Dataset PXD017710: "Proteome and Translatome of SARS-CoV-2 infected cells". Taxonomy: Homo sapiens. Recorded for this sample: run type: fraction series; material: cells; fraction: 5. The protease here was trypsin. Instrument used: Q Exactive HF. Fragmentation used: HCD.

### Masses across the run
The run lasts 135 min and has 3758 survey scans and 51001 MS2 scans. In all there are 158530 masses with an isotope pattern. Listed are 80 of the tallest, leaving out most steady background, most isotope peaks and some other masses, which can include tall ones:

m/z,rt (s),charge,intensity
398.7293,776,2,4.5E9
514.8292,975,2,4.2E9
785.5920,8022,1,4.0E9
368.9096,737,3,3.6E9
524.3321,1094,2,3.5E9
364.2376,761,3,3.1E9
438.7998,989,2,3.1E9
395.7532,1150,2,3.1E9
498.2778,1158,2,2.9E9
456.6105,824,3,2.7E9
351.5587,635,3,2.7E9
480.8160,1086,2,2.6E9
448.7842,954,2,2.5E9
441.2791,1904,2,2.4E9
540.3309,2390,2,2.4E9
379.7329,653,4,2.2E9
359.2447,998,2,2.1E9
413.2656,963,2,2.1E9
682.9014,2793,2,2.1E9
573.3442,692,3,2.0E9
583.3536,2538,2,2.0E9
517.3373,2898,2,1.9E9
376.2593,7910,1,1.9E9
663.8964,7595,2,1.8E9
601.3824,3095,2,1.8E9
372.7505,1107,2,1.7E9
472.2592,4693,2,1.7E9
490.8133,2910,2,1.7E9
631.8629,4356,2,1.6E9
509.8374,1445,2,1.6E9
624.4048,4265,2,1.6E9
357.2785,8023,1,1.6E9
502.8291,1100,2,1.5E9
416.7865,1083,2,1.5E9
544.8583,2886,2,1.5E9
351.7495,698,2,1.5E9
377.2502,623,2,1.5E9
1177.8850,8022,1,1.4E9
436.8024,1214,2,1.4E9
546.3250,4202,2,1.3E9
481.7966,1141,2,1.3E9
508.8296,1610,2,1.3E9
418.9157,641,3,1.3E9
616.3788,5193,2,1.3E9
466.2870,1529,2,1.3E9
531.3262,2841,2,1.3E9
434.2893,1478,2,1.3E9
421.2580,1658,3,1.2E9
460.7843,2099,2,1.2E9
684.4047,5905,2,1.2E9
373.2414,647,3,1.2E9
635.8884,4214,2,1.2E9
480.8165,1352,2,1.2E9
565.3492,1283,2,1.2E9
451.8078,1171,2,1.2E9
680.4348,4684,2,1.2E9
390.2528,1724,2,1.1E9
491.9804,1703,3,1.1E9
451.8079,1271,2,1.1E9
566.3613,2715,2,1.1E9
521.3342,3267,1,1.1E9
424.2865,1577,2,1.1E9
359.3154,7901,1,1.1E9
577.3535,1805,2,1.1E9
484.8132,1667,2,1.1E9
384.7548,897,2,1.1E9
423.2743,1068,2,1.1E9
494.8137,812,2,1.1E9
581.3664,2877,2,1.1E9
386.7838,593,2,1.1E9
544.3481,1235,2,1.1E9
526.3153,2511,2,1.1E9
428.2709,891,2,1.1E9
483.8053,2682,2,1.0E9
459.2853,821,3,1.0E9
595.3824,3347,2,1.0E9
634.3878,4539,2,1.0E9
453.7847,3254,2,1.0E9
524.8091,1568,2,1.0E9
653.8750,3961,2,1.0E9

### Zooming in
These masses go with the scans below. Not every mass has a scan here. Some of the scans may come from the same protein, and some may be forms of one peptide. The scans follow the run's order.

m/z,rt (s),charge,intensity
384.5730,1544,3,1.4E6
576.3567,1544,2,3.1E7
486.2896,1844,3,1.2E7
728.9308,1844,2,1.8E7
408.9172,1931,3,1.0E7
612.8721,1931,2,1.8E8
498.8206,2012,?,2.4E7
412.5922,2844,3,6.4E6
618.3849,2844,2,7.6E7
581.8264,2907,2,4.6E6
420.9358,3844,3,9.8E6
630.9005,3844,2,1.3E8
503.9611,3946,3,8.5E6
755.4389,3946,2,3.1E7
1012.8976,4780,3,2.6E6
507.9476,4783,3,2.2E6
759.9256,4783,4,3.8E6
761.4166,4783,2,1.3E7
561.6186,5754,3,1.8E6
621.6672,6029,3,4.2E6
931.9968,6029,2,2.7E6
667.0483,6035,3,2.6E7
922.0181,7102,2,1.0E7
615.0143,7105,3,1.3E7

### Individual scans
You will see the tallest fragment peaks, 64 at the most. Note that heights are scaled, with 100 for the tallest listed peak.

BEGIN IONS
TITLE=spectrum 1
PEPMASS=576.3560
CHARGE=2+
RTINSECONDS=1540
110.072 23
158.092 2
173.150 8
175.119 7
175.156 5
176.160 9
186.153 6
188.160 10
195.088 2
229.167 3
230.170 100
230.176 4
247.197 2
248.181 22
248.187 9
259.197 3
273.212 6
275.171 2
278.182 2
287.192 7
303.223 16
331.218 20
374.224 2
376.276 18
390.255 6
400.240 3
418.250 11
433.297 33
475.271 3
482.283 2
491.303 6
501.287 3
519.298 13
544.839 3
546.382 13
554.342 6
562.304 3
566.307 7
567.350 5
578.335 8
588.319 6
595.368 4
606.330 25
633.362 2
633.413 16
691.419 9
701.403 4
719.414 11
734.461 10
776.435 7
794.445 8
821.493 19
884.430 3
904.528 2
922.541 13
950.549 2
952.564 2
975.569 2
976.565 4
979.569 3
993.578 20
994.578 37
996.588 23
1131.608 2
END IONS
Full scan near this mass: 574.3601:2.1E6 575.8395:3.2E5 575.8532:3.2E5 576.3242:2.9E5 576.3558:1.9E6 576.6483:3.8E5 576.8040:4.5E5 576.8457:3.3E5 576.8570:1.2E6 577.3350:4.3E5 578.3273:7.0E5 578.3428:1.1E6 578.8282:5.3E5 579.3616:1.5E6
Candidate sequences: {"[TMT6plex]-TSTSLGK[TMT6plex]": "99%"}
Fragment ions: 376.276 y1, 433.297 y2, 546.382 y3, 633.413 y4, 734.461 y5, 821.493 y6, 331.218 b1, 418.250 b2, 519.298 b3, 606.330 b4, 719.414 b5, 776.435 b6, 400.240 b2-H2O, 501.287 b3-H2O, 588.319 b4-H2O, 701.403 b5-H2O, 303.223 a1, 390.255 a2, 491.303 a3, 578.335 a4, 691.419 a5, 567.350 prec-H2O(2+), 230.170 whole tag

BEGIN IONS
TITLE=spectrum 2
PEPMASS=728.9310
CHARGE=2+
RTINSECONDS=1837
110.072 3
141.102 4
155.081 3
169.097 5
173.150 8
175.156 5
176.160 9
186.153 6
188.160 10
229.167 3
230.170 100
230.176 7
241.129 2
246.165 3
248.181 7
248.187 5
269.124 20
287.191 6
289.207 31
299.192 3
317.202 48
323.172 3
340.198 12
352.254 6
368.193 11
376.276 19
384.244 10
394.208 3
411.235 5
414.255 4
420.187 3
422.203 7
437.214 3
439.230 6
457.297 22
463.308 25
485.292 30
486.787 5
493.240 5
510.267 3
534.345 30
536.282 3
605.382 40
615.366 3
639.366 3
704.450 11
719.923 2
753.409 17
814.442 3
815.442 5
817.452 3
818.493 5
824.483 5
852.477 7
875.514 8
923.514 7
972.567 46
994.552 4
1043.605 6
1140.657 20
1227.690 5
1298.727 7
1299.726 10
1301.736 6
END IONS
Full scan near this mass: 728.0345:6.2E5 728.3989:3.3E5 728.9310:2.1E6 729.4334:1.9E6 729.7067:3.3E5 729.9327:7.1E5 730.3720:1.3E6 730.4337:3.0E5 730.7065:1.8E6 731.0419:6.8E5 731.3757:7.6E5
Candidate sequences: {"[TMT6plex]-SPAPGNVAASK[TMT6plex]": "99%"}
Fragment ions: 376.276 y1, 463.308 y2, 534.345 y3, 605.382 y4, 704.450 y5, 818.493 y6, 875.514 y7, 972.567 y8, 486.787 y8(2+), 1043.605 y9, 1140.657 y10, 317.202 b1, 414.255 b2, 485.292 b3, 639.366 b5, 753.409 b6, 852.477 b7, 923.514 b8, 994.552 b9, 289.207 a1, 457.297 a3, 824.483 a7, 719.923 prec-H2O(2+), 141.102 internal PA-CO, 155.081 internal PG, 169.097 internal PA, 269.124 internal PGN, 323.172 internal PAPG, 368.193 internal PGNV, 437.214 internal PAPGN, 439.230 internal PGNVA, 510.267 internal PGNVAA, 536.282 internal PAPGNV, 230.170 whole tag

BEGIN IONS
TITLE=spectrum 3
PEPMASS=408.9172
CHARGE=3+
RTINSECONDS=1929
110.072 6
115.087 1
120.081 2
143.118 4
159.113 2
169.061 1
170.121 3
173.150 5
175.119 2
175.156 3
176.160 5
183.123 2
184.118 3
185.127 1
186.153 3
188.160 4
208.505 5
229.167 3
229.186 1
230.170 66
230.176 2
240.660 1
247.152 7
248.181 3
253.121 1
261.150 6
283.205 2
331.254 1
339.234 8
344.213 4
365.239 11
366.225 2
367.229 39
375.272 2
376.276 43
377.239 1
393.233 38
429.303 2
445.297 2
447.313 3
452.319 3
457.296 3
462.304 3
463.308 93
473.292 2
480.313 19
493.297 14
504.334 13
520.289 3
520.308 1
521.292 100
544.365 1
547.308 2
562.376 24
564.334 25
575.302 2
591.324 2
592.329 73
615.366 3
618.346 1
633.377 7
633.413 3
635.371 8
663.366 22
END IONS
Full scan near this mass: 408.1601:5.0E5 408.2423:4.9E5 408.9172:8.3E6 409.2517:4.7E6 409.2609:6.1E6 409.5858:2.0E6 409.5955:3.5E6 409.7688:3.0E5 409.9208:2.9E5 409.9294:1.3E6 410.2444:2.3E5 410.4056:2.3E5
Candidate sequences: {"[TMT6plex]-YQAAVSK[TMT6plex]": "99%"}
Fragment ions: 376.276 y1, 463.308 y2, 562.376 y3, 633.413 y4, 393.233 b1, 521.292 b2, 592.329 b3, 663.366 b4, 445.297 y2-H2O, 544.365 y3-H2O, 344.213 y5-NH3(2+), 575.302 b3-NH3, 365.239 a1, 493.297 a2, 564.334 a3, 635.371 a4, 230.170 whole tag

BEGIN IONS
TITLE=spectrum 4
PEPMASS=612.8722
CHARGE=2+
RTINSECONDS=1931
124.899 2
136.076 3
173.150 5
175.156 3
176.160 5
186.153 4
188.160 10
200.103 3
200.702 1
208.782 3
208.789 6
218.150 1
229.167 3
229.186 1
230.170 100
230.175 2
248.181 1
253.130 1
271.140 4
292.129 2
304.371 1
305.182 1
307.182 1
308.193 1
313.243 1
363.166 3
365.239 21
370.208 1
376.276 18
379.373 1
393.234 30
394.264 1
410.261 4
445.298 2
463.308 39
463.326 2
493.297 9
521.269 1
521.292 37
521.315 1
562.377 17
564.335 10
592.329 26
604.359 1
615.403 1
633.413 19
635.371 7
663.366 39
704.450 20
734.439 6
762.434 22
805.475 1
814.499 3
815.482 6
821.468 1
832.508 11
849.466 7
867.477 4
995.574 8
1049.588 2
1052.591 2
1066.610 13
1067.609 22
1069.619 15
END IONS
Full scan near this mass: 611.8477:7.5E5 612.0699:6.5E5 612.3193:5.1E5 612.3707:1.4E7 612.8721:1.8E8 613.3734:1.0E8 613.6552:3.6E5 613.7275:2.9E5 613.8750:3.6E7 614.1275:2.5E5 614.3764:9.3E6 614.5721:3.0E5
The same neutral mass as scan 3, at another charge and at about the same time. Recurring here: scan 3's b1, b2, b3, b4, y1, y2, y3 and y4.
Candidate sequences: {"[TMT6plex]-YQAAVSK[TMT6plex]": "99%"}
Fragment ions: 376.276 y1, 463.308 y2, 562.377 y3, 633.413 y4, 704.450 y5, 832.508 y6, 393.234 b1, 521.292 b2, 592.329 b3, 663.366 b4, 762.434 b5, 849.466 b6, 445.298 y2-H2O, 615.403 y4-H2O, 814.499 y6-H2O, 815.482 y6-NH3, 365.239 a1, 493.297 a2, 564.335 a3, 635.371 a4, 734.439 a5, 821.468 a6, 604.359 prec-NH3(2+), 200.103 internal QA, 271.140 internal QAA, 370.208 internal QAAV, 136.076 imm Y, 230.170 whole tag

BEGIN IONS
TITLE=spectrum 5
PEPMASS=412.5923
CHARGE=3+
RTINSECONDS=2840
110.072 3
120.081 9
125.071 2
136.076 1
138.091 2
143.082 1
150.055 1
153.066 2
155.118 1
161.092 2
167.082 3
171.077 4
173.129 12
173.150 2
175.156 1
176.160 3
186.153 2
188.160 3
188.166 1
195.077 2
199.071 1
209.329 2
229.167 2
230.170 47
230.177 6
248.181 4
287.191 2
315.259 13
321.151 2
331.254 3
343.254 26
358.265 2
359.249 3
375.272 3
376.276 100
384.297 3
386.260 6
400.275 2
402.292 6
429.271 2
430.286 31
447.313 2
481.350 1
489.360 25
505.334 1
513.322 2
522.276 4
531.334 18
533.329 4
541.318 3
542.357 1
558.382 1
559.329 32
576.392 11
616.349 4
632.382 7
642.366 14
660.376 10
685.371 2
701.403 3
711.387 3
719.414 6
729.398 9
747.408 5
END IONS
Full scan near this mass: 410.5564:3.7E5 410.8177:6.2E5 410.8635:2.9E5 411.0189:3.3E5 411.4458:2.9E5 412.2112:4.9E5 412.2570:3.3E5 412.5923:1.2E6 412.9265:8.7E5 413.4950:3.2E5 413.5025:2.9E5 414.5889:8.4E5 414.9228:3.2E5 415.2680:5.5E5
Candidate sequences: {"[TMT6plex]-LSETSIK[TMT6plex]": "98%"}
Fragment ions: 376.276 y1, 489.360 y2, 576.392 y3, 343.254 b1, 430.286 b2, 559.329 b3, 660.376 b4, 747.408 b5, 358.265 y1-H2O, 359.249 y1-NH3, 558.382 y3-H2O, 541.318 b3-H2O, 642.366 b4-H2O, 729.398 b5-H2O, 315.259 a1, 402.292 a2, 531.334 a3, 632.382 a4, 719.414 a5, 230.170 whole tag

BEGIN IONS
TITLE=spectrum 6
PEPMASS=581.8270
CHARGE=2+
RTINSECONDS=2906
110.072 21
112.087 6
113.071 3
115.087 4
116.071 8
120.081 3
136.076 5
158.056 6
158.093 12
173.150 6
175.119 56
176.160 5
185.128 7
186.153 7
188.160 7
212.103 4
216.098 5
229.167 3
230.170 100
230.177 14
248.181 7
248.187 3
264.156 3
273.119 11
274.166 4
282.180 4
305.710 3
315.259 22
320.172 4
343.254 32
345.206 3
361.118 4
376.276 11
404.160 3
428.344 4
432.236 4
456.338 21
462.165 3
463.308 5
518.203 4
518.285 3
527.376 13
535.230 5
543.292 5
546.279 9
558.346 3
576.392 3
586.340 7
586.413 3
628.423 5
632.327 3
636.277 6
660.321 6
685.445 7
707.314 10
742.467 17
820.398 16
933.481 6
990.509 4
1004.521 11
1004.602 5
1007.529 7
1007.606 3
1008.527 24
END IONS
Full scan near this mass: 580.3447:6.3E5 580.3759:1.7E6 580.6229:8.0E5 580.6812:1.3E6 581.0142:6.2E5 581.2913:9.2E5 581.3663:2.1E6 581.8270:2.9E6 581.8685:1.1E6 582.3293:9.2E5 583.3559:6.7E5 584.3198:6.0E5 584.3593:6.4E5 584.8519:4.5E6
Candidate sequences: {"[TMT6plex]-LLATGGMDR": "99%"}
Fragment ions: 175.119 y1, 535.230 y5, 636.277 y6, 707.314 y7, 820.398 y8, 343.254 b1, 456.338 b2, 527.376 b3, 628.423 b4, 685.445 b5, 742.467 b6, 158.093 y1-NH3, 273.119 y2-NH3, 404.160 y3-NH3, 518.203 y5-NH3, 315.259 a1, 428.344 a2, 216.098 internal TGG, 361.118 internal GGMD, 112.087 imm R-NH3, 230.170 whole tag

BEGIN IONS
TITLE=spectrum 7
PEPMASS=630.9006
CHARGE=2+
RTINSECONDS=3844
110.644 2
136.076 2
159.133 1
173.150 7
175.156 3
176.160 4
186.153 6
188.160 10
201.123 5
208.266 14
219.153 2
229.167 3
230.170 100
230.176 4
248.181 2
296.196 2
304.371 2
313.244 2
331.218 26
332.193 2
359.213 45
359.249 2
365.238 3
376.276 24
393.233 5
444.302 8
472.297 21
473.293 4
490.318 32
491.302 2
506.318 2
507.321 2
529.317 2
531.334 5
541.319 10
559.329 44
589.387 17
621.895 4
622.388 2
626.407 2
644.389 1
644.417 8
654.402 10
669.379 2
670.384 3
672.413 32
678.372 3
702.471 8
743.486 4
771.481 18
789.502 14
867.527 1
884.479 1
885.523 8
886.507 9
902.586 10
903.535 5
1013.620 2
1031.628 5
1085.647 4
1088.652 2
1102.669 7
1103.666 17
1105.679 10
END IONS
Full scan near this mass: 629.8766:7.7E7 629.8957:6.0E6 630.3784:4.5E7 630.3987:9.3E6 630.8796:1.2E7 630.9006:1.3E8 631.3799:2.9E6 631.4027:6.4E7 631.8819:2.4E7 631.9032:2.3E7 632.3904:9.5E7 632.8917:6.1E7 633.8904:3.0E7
Candidate sequences: {"[TMT6plex]-ELSLVNK[TMT6plex]": "99%"}
Fragment ions: 376.276 y1, 490.318 y2, 589.387 y3, 702.471 y4, 789.502 y5, 902.586 y6, 359.213 b1, 472.297 b2, 559.329 b3, 672.413 b4, 771.481 b5, 885.523 b6, 359.249 y1-NH3, 473.293 y2-NH3, 541.319 b3-H2O, 654.402 b4-H2O, 331.218 a1, 444.302 a2, 531.334 a3, 644.417 a4, 743.486 a5, 621.895 prec-H2O(2+), 622.388 prec-NH3(2+), 201.123 internal LS, 230.170 whole tag

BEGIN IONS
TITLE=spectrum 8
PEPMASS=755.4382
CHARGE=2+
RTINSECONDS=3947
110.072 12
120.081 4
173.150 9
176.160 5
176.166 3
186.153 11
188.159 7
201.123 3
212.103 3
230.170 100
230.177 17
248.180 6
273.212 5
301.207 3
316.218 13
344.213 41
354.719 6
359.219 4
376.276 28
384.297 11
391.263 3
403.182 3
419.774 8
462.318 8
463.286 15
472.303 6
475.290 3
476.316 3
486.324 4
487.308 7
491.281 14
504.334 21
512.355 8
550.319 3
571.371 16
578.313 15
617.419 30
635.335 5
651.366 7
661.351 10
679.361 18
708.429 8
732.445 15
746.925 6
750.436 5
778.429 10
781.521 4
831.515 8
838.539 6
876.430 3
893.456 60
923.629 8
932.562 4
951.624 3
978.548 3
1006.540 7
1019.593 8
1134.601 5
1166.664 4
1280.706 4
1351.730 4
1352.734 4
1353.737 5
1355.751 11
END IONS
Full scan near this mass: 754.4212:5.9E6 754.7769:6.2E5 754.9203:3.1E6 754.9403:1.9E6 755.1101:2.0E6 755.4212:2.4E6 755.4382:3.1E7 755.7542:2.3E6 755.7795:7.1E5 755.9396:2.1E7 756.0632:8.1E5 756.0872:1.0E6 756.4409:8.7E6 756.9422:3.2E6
Candidate sequences: {"[TMT6plex]-NFSTVDIQK[TMT6plex]": "99%"}
Fragment ions: 376.276 y1, 504.334 y2, 617.419 y3, 732.445 y4, 831.515 y5, 932.562 y6, 1019.593 y7, 1166.664 y8, 344.213 b1, 491.281 b2, 578.313 b3, 679.361 b4, 778.429 b5, 893.456 b6, 1006.540 b7, 1134.601 b8, 486.324 y2-H2O, 487.308 y2-NH3, 661.351 b4-H2O, 876.430 b6-NH3, 316.218 a1, 463.286 a2, 550.319 a3, 651.366 a4, 750.436 a5, 978.548 a7, 746.925 prec-NH3(2+), 201.123 internal TV, 403.182 internal STVD, 120.081 imm F, 230.170 whole tag

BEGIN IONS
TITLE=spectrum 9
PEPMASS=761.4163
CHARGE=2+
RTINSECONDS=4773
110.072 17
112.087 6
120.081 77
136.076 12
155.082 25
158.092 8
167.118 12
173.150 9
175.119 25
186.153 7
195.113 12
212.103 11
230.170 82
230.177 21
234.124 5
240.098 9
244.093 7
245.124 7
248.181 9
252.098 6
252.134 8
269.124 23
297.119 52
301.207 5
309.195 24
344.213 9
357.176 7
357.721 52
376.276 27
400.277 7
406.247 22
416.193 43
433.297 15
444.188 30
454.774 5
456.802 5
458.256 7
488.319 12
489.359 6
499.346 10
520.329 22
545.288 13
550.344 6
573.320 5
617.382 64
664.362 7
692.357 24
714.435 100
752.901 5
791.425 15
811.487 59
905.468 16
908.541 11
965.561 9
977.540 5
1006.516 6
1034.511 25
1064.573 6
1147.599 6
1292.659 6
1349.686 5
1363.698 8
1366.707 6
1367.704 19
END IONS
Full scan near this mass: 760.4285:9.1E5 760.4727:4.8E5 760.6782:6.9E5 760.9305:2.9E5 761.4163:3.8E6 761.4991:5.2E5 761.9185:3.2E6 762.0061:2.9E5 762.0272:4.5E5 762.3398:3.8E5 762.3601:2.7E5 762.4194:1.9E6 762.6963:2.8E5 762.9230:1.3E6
Candidate sequences: {"[TMT6plex]-NNSFVNEIISR": "99%"}
Fragment ions: 175.119 y1, 488.319 y4, 977.540 y8, 1064.573 y9, 344.213 b1, 458.256 b2, 545.288 b3, 692.357 b4, 791.425 b5, 905.468 b6, 1034.511 b7, 1147.599 b8, 158.092 y1-NH3, 245.124 y2-NH3, 664.362 a4, 1006.516 a7, 752.901 prec-NH3(2+), 357.176 internal NEI, 112.087 imm R-NH3, 120.081 imm F, 230.170 whole tag

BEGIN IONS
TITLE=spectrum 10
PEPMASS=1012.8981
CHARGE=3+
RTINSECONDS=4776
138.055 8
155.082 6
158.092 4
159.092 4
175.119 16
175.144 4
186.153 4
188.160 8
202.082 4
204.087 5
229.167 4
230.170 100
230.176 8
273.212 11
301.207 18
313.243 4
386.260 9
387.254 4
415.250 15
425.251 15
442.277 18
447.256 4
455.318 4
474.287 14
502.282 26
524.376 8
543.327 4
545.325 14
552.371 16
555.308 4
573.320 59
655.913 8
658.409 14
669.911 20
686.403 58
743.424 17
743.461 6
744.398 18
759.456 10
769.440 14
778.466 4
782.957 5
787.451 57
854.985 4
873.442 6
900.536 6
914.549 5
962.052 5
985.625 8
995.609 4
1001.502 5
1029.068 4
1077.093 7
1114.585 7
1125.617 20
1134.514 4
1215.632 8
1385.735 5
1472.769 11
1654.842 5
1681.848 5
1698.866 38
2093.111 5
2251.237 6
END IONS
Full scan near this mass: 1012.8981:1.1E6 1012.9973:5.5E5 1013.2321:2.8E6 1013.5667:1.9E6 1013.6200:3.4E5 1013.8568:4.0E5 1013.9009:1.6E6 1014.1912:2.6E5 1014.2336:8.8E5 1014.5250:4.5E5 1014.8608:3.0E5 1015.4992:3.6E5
Candidate sequences: {"[TMT6plex]-ANSALTPPK[TMT6plex]PESGLTLQESNTPGLR": "99%"}
Fragment ions: 175.119 y1, 442.277 y4, 543.327 y5, 744.398 y7, 873.442 y8, 1001.502 y9, 1114.585 y10, 1215.632 y11, 1385.735 y13, 1472.769 y14, 1698.866 y16, 1077.093 y18(2+), 1125.617 y19(2+), 301.207 b1, 415.250 b2, 502.282 b3, 573.320 b4, 686.403 b5, 787.451 b6, 669.911 b9(2+), 782.957 b11(2+), 854.985 b13(2+), 962.052 b15(2+), 158.092 y1-NH3, 425.251 y4-NH3, 1681.848 y16-NH3, 555.308 b4-H2O, 769.440 b6-H2O, 273.212 a1, 387.254 a2, 474.287 a3, 545.325 a4, 658.409 a5, 759.456 a6, 155.082 internal PG, 202.082 internal NS, 455.318 internal PK[TMT6plex], 552.371 internal PPK[TMT6plex], 778.466 internal PPK[TMT6plex]PE, 230.170 whole tag

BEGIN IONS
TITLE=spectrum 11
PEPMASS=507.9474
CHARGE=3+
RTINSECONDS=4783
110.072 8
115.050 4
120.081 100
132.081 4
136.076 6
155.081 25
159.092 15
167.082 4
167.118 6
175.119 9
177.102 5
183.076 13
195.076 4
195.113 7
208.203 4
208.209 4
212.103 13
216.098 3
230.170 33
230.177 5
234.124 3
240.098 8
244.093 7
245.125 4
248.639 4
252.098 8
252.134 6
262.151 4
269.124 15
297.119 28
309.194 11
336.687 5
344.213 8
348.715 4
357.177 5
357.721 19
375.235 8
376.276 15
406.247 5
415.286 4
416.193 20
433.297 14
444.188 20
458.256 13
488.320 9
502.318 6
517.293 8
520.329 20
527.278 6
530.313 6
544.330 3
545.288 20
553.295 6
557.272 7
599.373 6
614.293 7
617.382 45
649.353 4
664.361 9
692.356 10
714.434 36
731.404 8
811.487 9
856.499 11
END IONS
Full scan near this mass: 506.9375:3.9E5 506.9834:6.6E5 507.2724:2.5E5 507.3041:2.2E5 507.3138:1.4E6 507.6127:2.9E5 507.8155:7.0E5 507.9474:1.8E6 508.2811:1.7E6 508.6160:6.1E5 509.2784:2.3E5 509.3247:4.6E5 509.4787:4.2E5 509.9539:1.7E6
The same neutral mass as scan 9, in a different charge state and at about the same time. Recurring here: that scan's b1, b2, b3, b4, y1 and y4.
Candidate sequences: {"[TMT6plex]-NNSFVNEIISR": "99%"}
Fragment ions: 175.119 y1, 262.151 y2, 375.235 y3, 488.320 y4, 731.404 y6, 344.213 b1, 458.256 b2, 545.288 b3, 692.356 b4, 245.125 y2-NH3, 527.278 b3-H2O, 517.293 a3, 664.361 a4, 357.177 internal NEI, 120.081 imm F, 230.170 whole tag

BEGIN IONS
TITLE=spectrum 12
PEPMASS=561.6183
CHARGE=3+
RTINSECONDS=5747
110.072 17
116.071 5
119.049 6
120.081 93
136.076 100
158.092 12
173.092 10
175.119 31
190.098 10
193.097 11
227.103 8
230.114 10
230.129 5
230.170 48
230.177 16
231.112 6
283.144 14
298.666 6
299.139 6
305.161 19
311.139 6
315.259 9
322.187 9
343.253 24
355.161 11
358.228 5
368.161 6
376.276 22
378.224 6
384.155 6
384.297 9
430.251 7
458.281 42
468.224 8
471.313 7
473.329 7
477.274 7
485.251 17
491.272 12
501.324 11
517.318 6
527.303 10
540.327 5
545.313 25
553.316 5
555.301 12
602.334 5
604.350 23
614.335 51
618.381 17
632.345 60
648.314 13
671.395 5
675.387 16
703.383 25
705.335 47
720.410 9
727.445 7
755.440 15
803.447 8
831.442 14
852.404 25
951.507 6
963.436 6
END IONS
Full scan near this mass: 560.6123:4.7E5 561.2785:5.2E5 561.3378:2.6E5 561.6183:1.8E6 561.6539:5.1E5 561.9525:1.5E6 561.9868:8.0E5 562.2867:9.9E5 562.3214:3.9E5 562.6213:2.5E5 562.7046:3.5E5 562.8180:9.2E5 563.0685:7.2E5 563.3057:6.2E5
Candidate sequences: {"[TMT6plex]-LDSSAQFGYYFR": "99%"}
Fragment ions: 175.119 y1, 322.187 y2, 485.251 y3, 648.314 y4, 705.335 y5, 852.404 y6, 343.253 b1, 458.281 b2, 545.313 b3, 632.345 b4, 703.383 b5, 831.442 b6, 158.092 y1-NH3, 305.161 y2-NH3, 468.224 y3-NH3, 963.436 y7-NH3, 527.303 b3-H2O, 614.335 b4-H2O, 315.259 a1, 517.318 a3, 604.350 a4, 675.387 a5, 803.447 a6, 283.144 internal YF-CO, 311.139 internal YF, 368.161 internal FGY, 384.155 internal GYY, 120.081 imm F, 136.076 imm Y, 230.170 whole tag

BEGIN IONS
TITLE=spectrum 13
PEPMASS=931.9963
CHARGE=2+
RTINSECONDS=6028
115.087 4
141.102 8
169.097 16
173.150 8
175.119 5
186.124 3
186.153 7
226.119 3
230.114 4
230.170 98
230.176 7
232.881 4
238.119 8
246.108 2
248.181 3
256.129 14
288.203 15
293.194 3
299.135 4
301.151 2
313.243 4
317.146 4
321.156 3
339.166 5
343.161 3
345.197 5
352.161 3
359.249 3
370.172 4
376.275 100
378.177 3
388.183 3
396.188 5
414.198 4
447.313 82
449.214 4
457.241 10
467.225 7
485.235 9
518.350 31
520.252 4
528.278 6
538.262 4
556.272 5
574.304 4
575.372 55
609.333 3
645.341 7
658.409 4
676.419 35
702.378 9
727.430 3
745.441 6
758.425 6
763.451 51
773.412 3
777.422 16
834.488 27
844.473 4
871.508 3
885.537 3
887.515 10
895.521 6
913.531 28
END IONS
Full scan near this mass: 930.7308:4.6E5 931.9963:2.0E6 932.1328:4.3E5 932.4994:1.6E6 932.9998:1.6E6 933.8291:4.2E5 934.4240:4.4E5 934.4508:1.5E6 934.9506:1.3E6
Candidate sequences: {"[TMT6plex]-DTQALLSATQAMDLR": "90%"}
Fragment ions: 175.119 y1, 288.203 y2, 345.197 b1, 574.304 b3, 645.341 b4, 758.425 b5, 871.508 b6, 230.170 whole tag

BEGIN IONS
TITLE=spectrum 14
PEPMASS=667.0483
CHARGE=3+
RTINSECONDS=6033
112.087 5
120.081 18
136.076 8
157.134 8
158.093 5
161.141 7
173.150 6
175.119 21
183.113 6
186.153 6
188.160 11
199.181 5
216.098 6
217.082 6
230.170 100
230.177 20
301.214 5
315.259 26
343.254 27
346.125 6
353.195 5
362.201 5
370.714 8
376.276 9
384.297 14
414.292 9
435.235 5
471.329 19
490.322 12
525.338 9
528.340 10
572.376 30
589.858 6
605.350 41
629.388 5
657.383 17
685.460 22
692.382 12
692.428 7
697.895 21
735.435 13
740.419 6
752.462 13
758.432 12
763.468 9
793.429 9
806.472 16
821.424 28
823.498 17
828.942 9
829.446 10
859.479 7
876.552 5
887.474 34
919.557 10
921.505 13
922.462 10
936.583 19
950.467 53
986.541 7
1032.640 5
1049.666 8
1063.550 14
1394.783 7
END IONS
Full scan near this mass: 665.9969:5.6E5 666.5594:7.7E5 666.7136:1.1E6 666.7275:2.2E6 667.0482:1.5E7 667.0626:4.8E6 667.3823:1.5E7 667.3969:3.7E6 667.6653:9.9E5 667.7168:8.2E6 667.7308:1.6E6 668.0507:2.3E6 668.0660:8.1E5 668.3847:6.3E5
Candidate sequences: {"[TMT6plex]-IFDSEEILAGYK[TMT6plex]R": "99%"}
Fragment ions: 175.119 y1, 752.462 y4, 823.498 y5, 936.583 y6, 1049.666 y7, 525.338 y7(2+), 589.858 y8(2+), 1394.783 y10, 697.895 y10(2+), 828.942 y12(2+), 343.254 b1, 490.322 b2, 605.350 b3, 692.382 b4, 821.424 b5, 950.467 b6, 1063.550 b7, 158.093 y1-NH3, 735.435 y4-NH3, 806.472 y5-NH3, 919.557 y6-NH3, 1032.640 y7-NH3, 315.259 a1, 793.429 a5, 217.082 internal SE, 346.125 internal SEE, 112.087 imm R-NH3, 120.081 imm F, 136.076 imm Y, 230.170 whole tag, 829.446 y12(2+) M+1

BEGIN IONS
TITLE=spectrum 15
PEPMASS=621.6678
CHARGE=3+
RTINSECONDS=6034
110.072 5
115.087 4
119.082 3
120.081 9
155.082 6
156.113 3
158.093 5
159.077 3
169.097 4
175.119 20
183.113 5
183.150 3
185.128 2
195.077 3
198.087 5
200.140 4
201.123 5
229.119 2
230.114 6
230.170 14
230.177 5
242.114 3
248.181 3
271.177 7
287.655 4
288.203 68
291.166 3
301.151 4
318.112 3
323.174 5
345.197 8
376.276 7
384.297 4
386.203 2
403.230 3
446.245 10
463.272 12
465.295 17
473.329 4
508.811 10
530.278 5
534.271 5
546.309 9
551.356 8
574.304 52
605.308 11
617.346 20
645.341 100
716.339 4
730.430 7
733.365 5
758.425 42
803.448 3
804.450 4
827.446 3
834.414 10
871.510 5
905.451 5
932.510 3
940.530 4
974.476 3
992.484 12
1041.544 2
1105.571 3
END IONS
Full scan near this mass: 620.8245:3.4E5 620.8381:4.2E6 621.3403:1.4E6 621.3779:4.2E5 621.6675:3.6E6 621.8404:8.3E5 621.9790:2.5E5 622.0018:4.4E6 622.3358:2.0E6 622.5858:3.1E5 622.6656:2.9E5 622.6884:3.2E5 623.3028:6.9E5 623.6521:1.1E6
The same neutral mass as scan 13, in a different charge state and at about the same time. Shared peaks include scan 13's b1, b3, b4, b5, b6, y1 and y2.
Candidate sequences: {"[TMT6plex]-DTQALLSATQAMDLR": "99%"}
Fragment ions: 175.119 y1, 288.203 y2, 403.230 y3, 534.271 y4, 605.308 y5, 733.365 y6, 834.414 y7, 905.451 y8, 992.484 y9, 1105.571 y10, 345.197 b1, 446.245 b2, 574.304 b3, 645.341 b4, 758.425 b5, 871.510 b6, 158.093 y1-NH3, 271.177 y2-NH3, 386.203 y3-NH3, 716.339 y6-NH3, 974.476 y9-H2O, 940.530 b7-H2O, 546.309 a3, 617.346 a4, 730.430 a5, 159.077 internal SA, 183.113 internal LS-H2O, 185.128 internal AL, 201.123 internal LS, 229.119 internal DL, 230.114 internal TQ, 301.151 internal TQA, 318.112 internal AMD, 230.170 whole tag

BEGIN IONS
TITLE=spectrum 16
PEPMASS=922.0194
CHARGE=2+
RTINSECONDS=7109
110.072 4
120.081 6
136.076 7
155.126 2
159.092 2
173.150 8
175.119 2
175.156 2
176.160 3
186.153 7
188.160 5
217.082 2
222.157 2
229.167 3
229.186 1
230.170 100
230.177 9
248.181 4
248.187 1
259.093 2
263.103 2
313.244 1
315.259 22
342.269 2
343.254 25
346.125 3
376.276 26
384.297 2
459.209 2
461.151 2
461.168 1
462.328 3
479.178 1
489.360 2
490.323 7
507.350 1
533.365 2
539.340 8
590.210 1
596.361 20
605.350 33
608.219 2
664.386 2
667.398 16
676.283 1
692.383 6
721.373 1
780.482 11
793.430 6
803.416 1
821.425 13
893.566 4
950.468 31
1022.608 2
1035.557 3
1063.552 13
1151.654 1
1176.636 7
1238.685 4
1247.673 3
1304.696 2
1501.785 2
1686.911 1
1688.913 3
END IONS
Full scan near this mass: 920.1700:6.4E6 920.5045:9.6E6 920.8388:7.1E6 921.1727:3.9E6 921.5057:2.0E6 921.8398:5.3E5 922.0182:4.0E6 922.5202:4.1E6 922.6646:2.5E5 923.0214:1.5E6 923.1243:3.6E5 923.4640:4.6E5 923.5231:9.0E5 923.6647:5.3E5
Relative to scan 14, the neutral mass is about 156.10 Da lighter. Recurring here: that scan's b1, b2, b3, b4, b5, b6 and b7. Shifted by that mass: that scan's y4 to 596.361 (y3 here), y5 to 667.398 (y4 here), y6 to 780.482 (y5 here), y7 to 893.566 (y6 here), y10 to 1238.685 (y9 here).
Candidate sequences: {"[TMT6plex]-IFDSEEILAGYK[TMT6plex]": "99%"}
Fragment ions: 376.276 y1, 539.340 y2, 596.361 y3, 667.398 y4, 780.482 y5, 893.566 y6, 1022.608 y7, 1151.654 y8, 1238.685 y9, 343.254 b1, 490.323 b2, 605.350 b3, 692.383 b4, 821.425 b5, 950.468 b6, 1063.552 b7, 1176.636 b8, 1247.673 b9, 1304.696 b10, 803.416 b5-H2O, 315.259 a1, 462.328 a2, 664.386 a4, 793.430 a5, 1035.557 a7, 217.082 internal SE, 259.093 internal EE, 263.103 internal FD, 346.125 internal SEE, 459.209 internal SEEI, 461.151 internal DSEE, 479.178 internal FDSE, 120.081 imm F, 136.076 imm Y, 230.170 whole tag

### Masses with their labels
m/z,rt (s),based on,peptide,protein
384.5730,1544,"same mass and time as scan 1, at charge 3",[TMT6plex]-TSTSLGK[TMT6plex],SARG
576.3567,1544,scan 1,[TMT6plex]-TSTSLGK[TMT6plex],SARG
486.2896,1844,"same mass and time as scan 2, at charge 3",[TMT6plex]-SPAPGNVAASK[TMT6plex],SARG
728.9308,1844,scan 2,[TMT6plex]-SPAPGNVAASK[TMT6plex],SARG
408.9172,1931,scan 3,[TMT6plex]-YQAAVSK[TMT6plex],LIMA1
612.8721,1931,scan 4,[TMT6plex]-YQAAVSK[TMT6plex],LIMA1
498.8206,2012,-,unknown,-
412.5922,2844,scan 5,[TMT6plex]-LSETSIK[TMT6plex],LIMA1
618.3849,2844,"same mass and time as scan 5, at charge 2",[TMT6plex]-LSETSIK[TMT6plex],LIMA1
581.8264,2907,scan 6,[TMT6plex]-LLATGGMDR,ATG16L1
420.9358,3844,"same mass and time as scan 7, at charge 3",[TMT6plex]-ELSLVNK[TMT6plex],LIMA1
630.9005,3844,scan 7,[TMT6plex]-ELSLVNK[TMT6plex],LIMA1
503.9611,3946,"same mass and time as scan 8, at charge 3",[TMT6plex]-NFSTVDIQK[TMT6plex],MSH2
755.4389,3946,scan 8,[TMT6plex]-NFSTVDIQK[TMT6plex],MSH2
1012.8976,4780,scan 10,[TMT6plex]-ANSALTPPK[TMT6plex]PESGLTLQESNTPGLR,SARG
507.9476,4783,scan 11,[TMT6plex]-NNSFVNEIISR,MSH2
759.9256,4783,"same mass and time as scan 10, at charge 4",[TMT6plex]-ANSALTPPK[TMT6plex]PESGLTLQESNTPGLR,SARG
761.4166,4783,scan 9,[TMT6plex]-NNSFVNEIISR,MSH2
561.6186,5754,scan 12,[TMT6plex]-LDSSAQFGYYFR,MSH2
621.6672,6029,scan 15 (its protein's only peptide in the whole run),[TMT6plex]-DTQALLSATQAMDLR,SLC26A6 (rests on one peptide)
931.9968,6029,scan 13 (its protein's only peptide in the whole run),[TMT6plex]-DTQALLSATQAMDLR,SLC26A6 (rests on one peptide)
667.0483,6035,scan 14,[TMT6plex]-IFDSEEILAGYK[TMT6plex]R,NARS1
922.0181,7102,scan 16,[TMT6plex]-IFDSEEILAGYK[TMT6plex],NARS1
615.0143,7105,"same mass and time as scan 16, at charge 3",[TMT6plex]-IFDSEEILAGYK[TMT6plex],NARS1

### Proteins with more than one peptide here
- Scans 1, 2 and 10: 3 peptides of Specifically androgen-regulated gene protein (SARG, Q9BW04). These scans cover residues 429-439, 451-475 and 505-511 of its 601 residues.
- Scans 3, 4, 5 and 7: 3 peptides of LIM domain and actin-binding protein 1 (LIMA1, Q9UHB6). These scans cover residues 22-28, 262-268 and 274-280 of its 759 residues.
- Scans 8, 9, 11 and 12: 3 peptides of DNA mismatch repair protein Msh2 (MSH2, P43246). These scans cover residues 513-524, 538-546 and 919-929 of its 934 residues.
- Scans 14 and 16: 2 peptides of Asparagine--tRNA ligase, cytoplasmic (NARS1, O43776). These scans cover residues 479-491 of its 548 residues.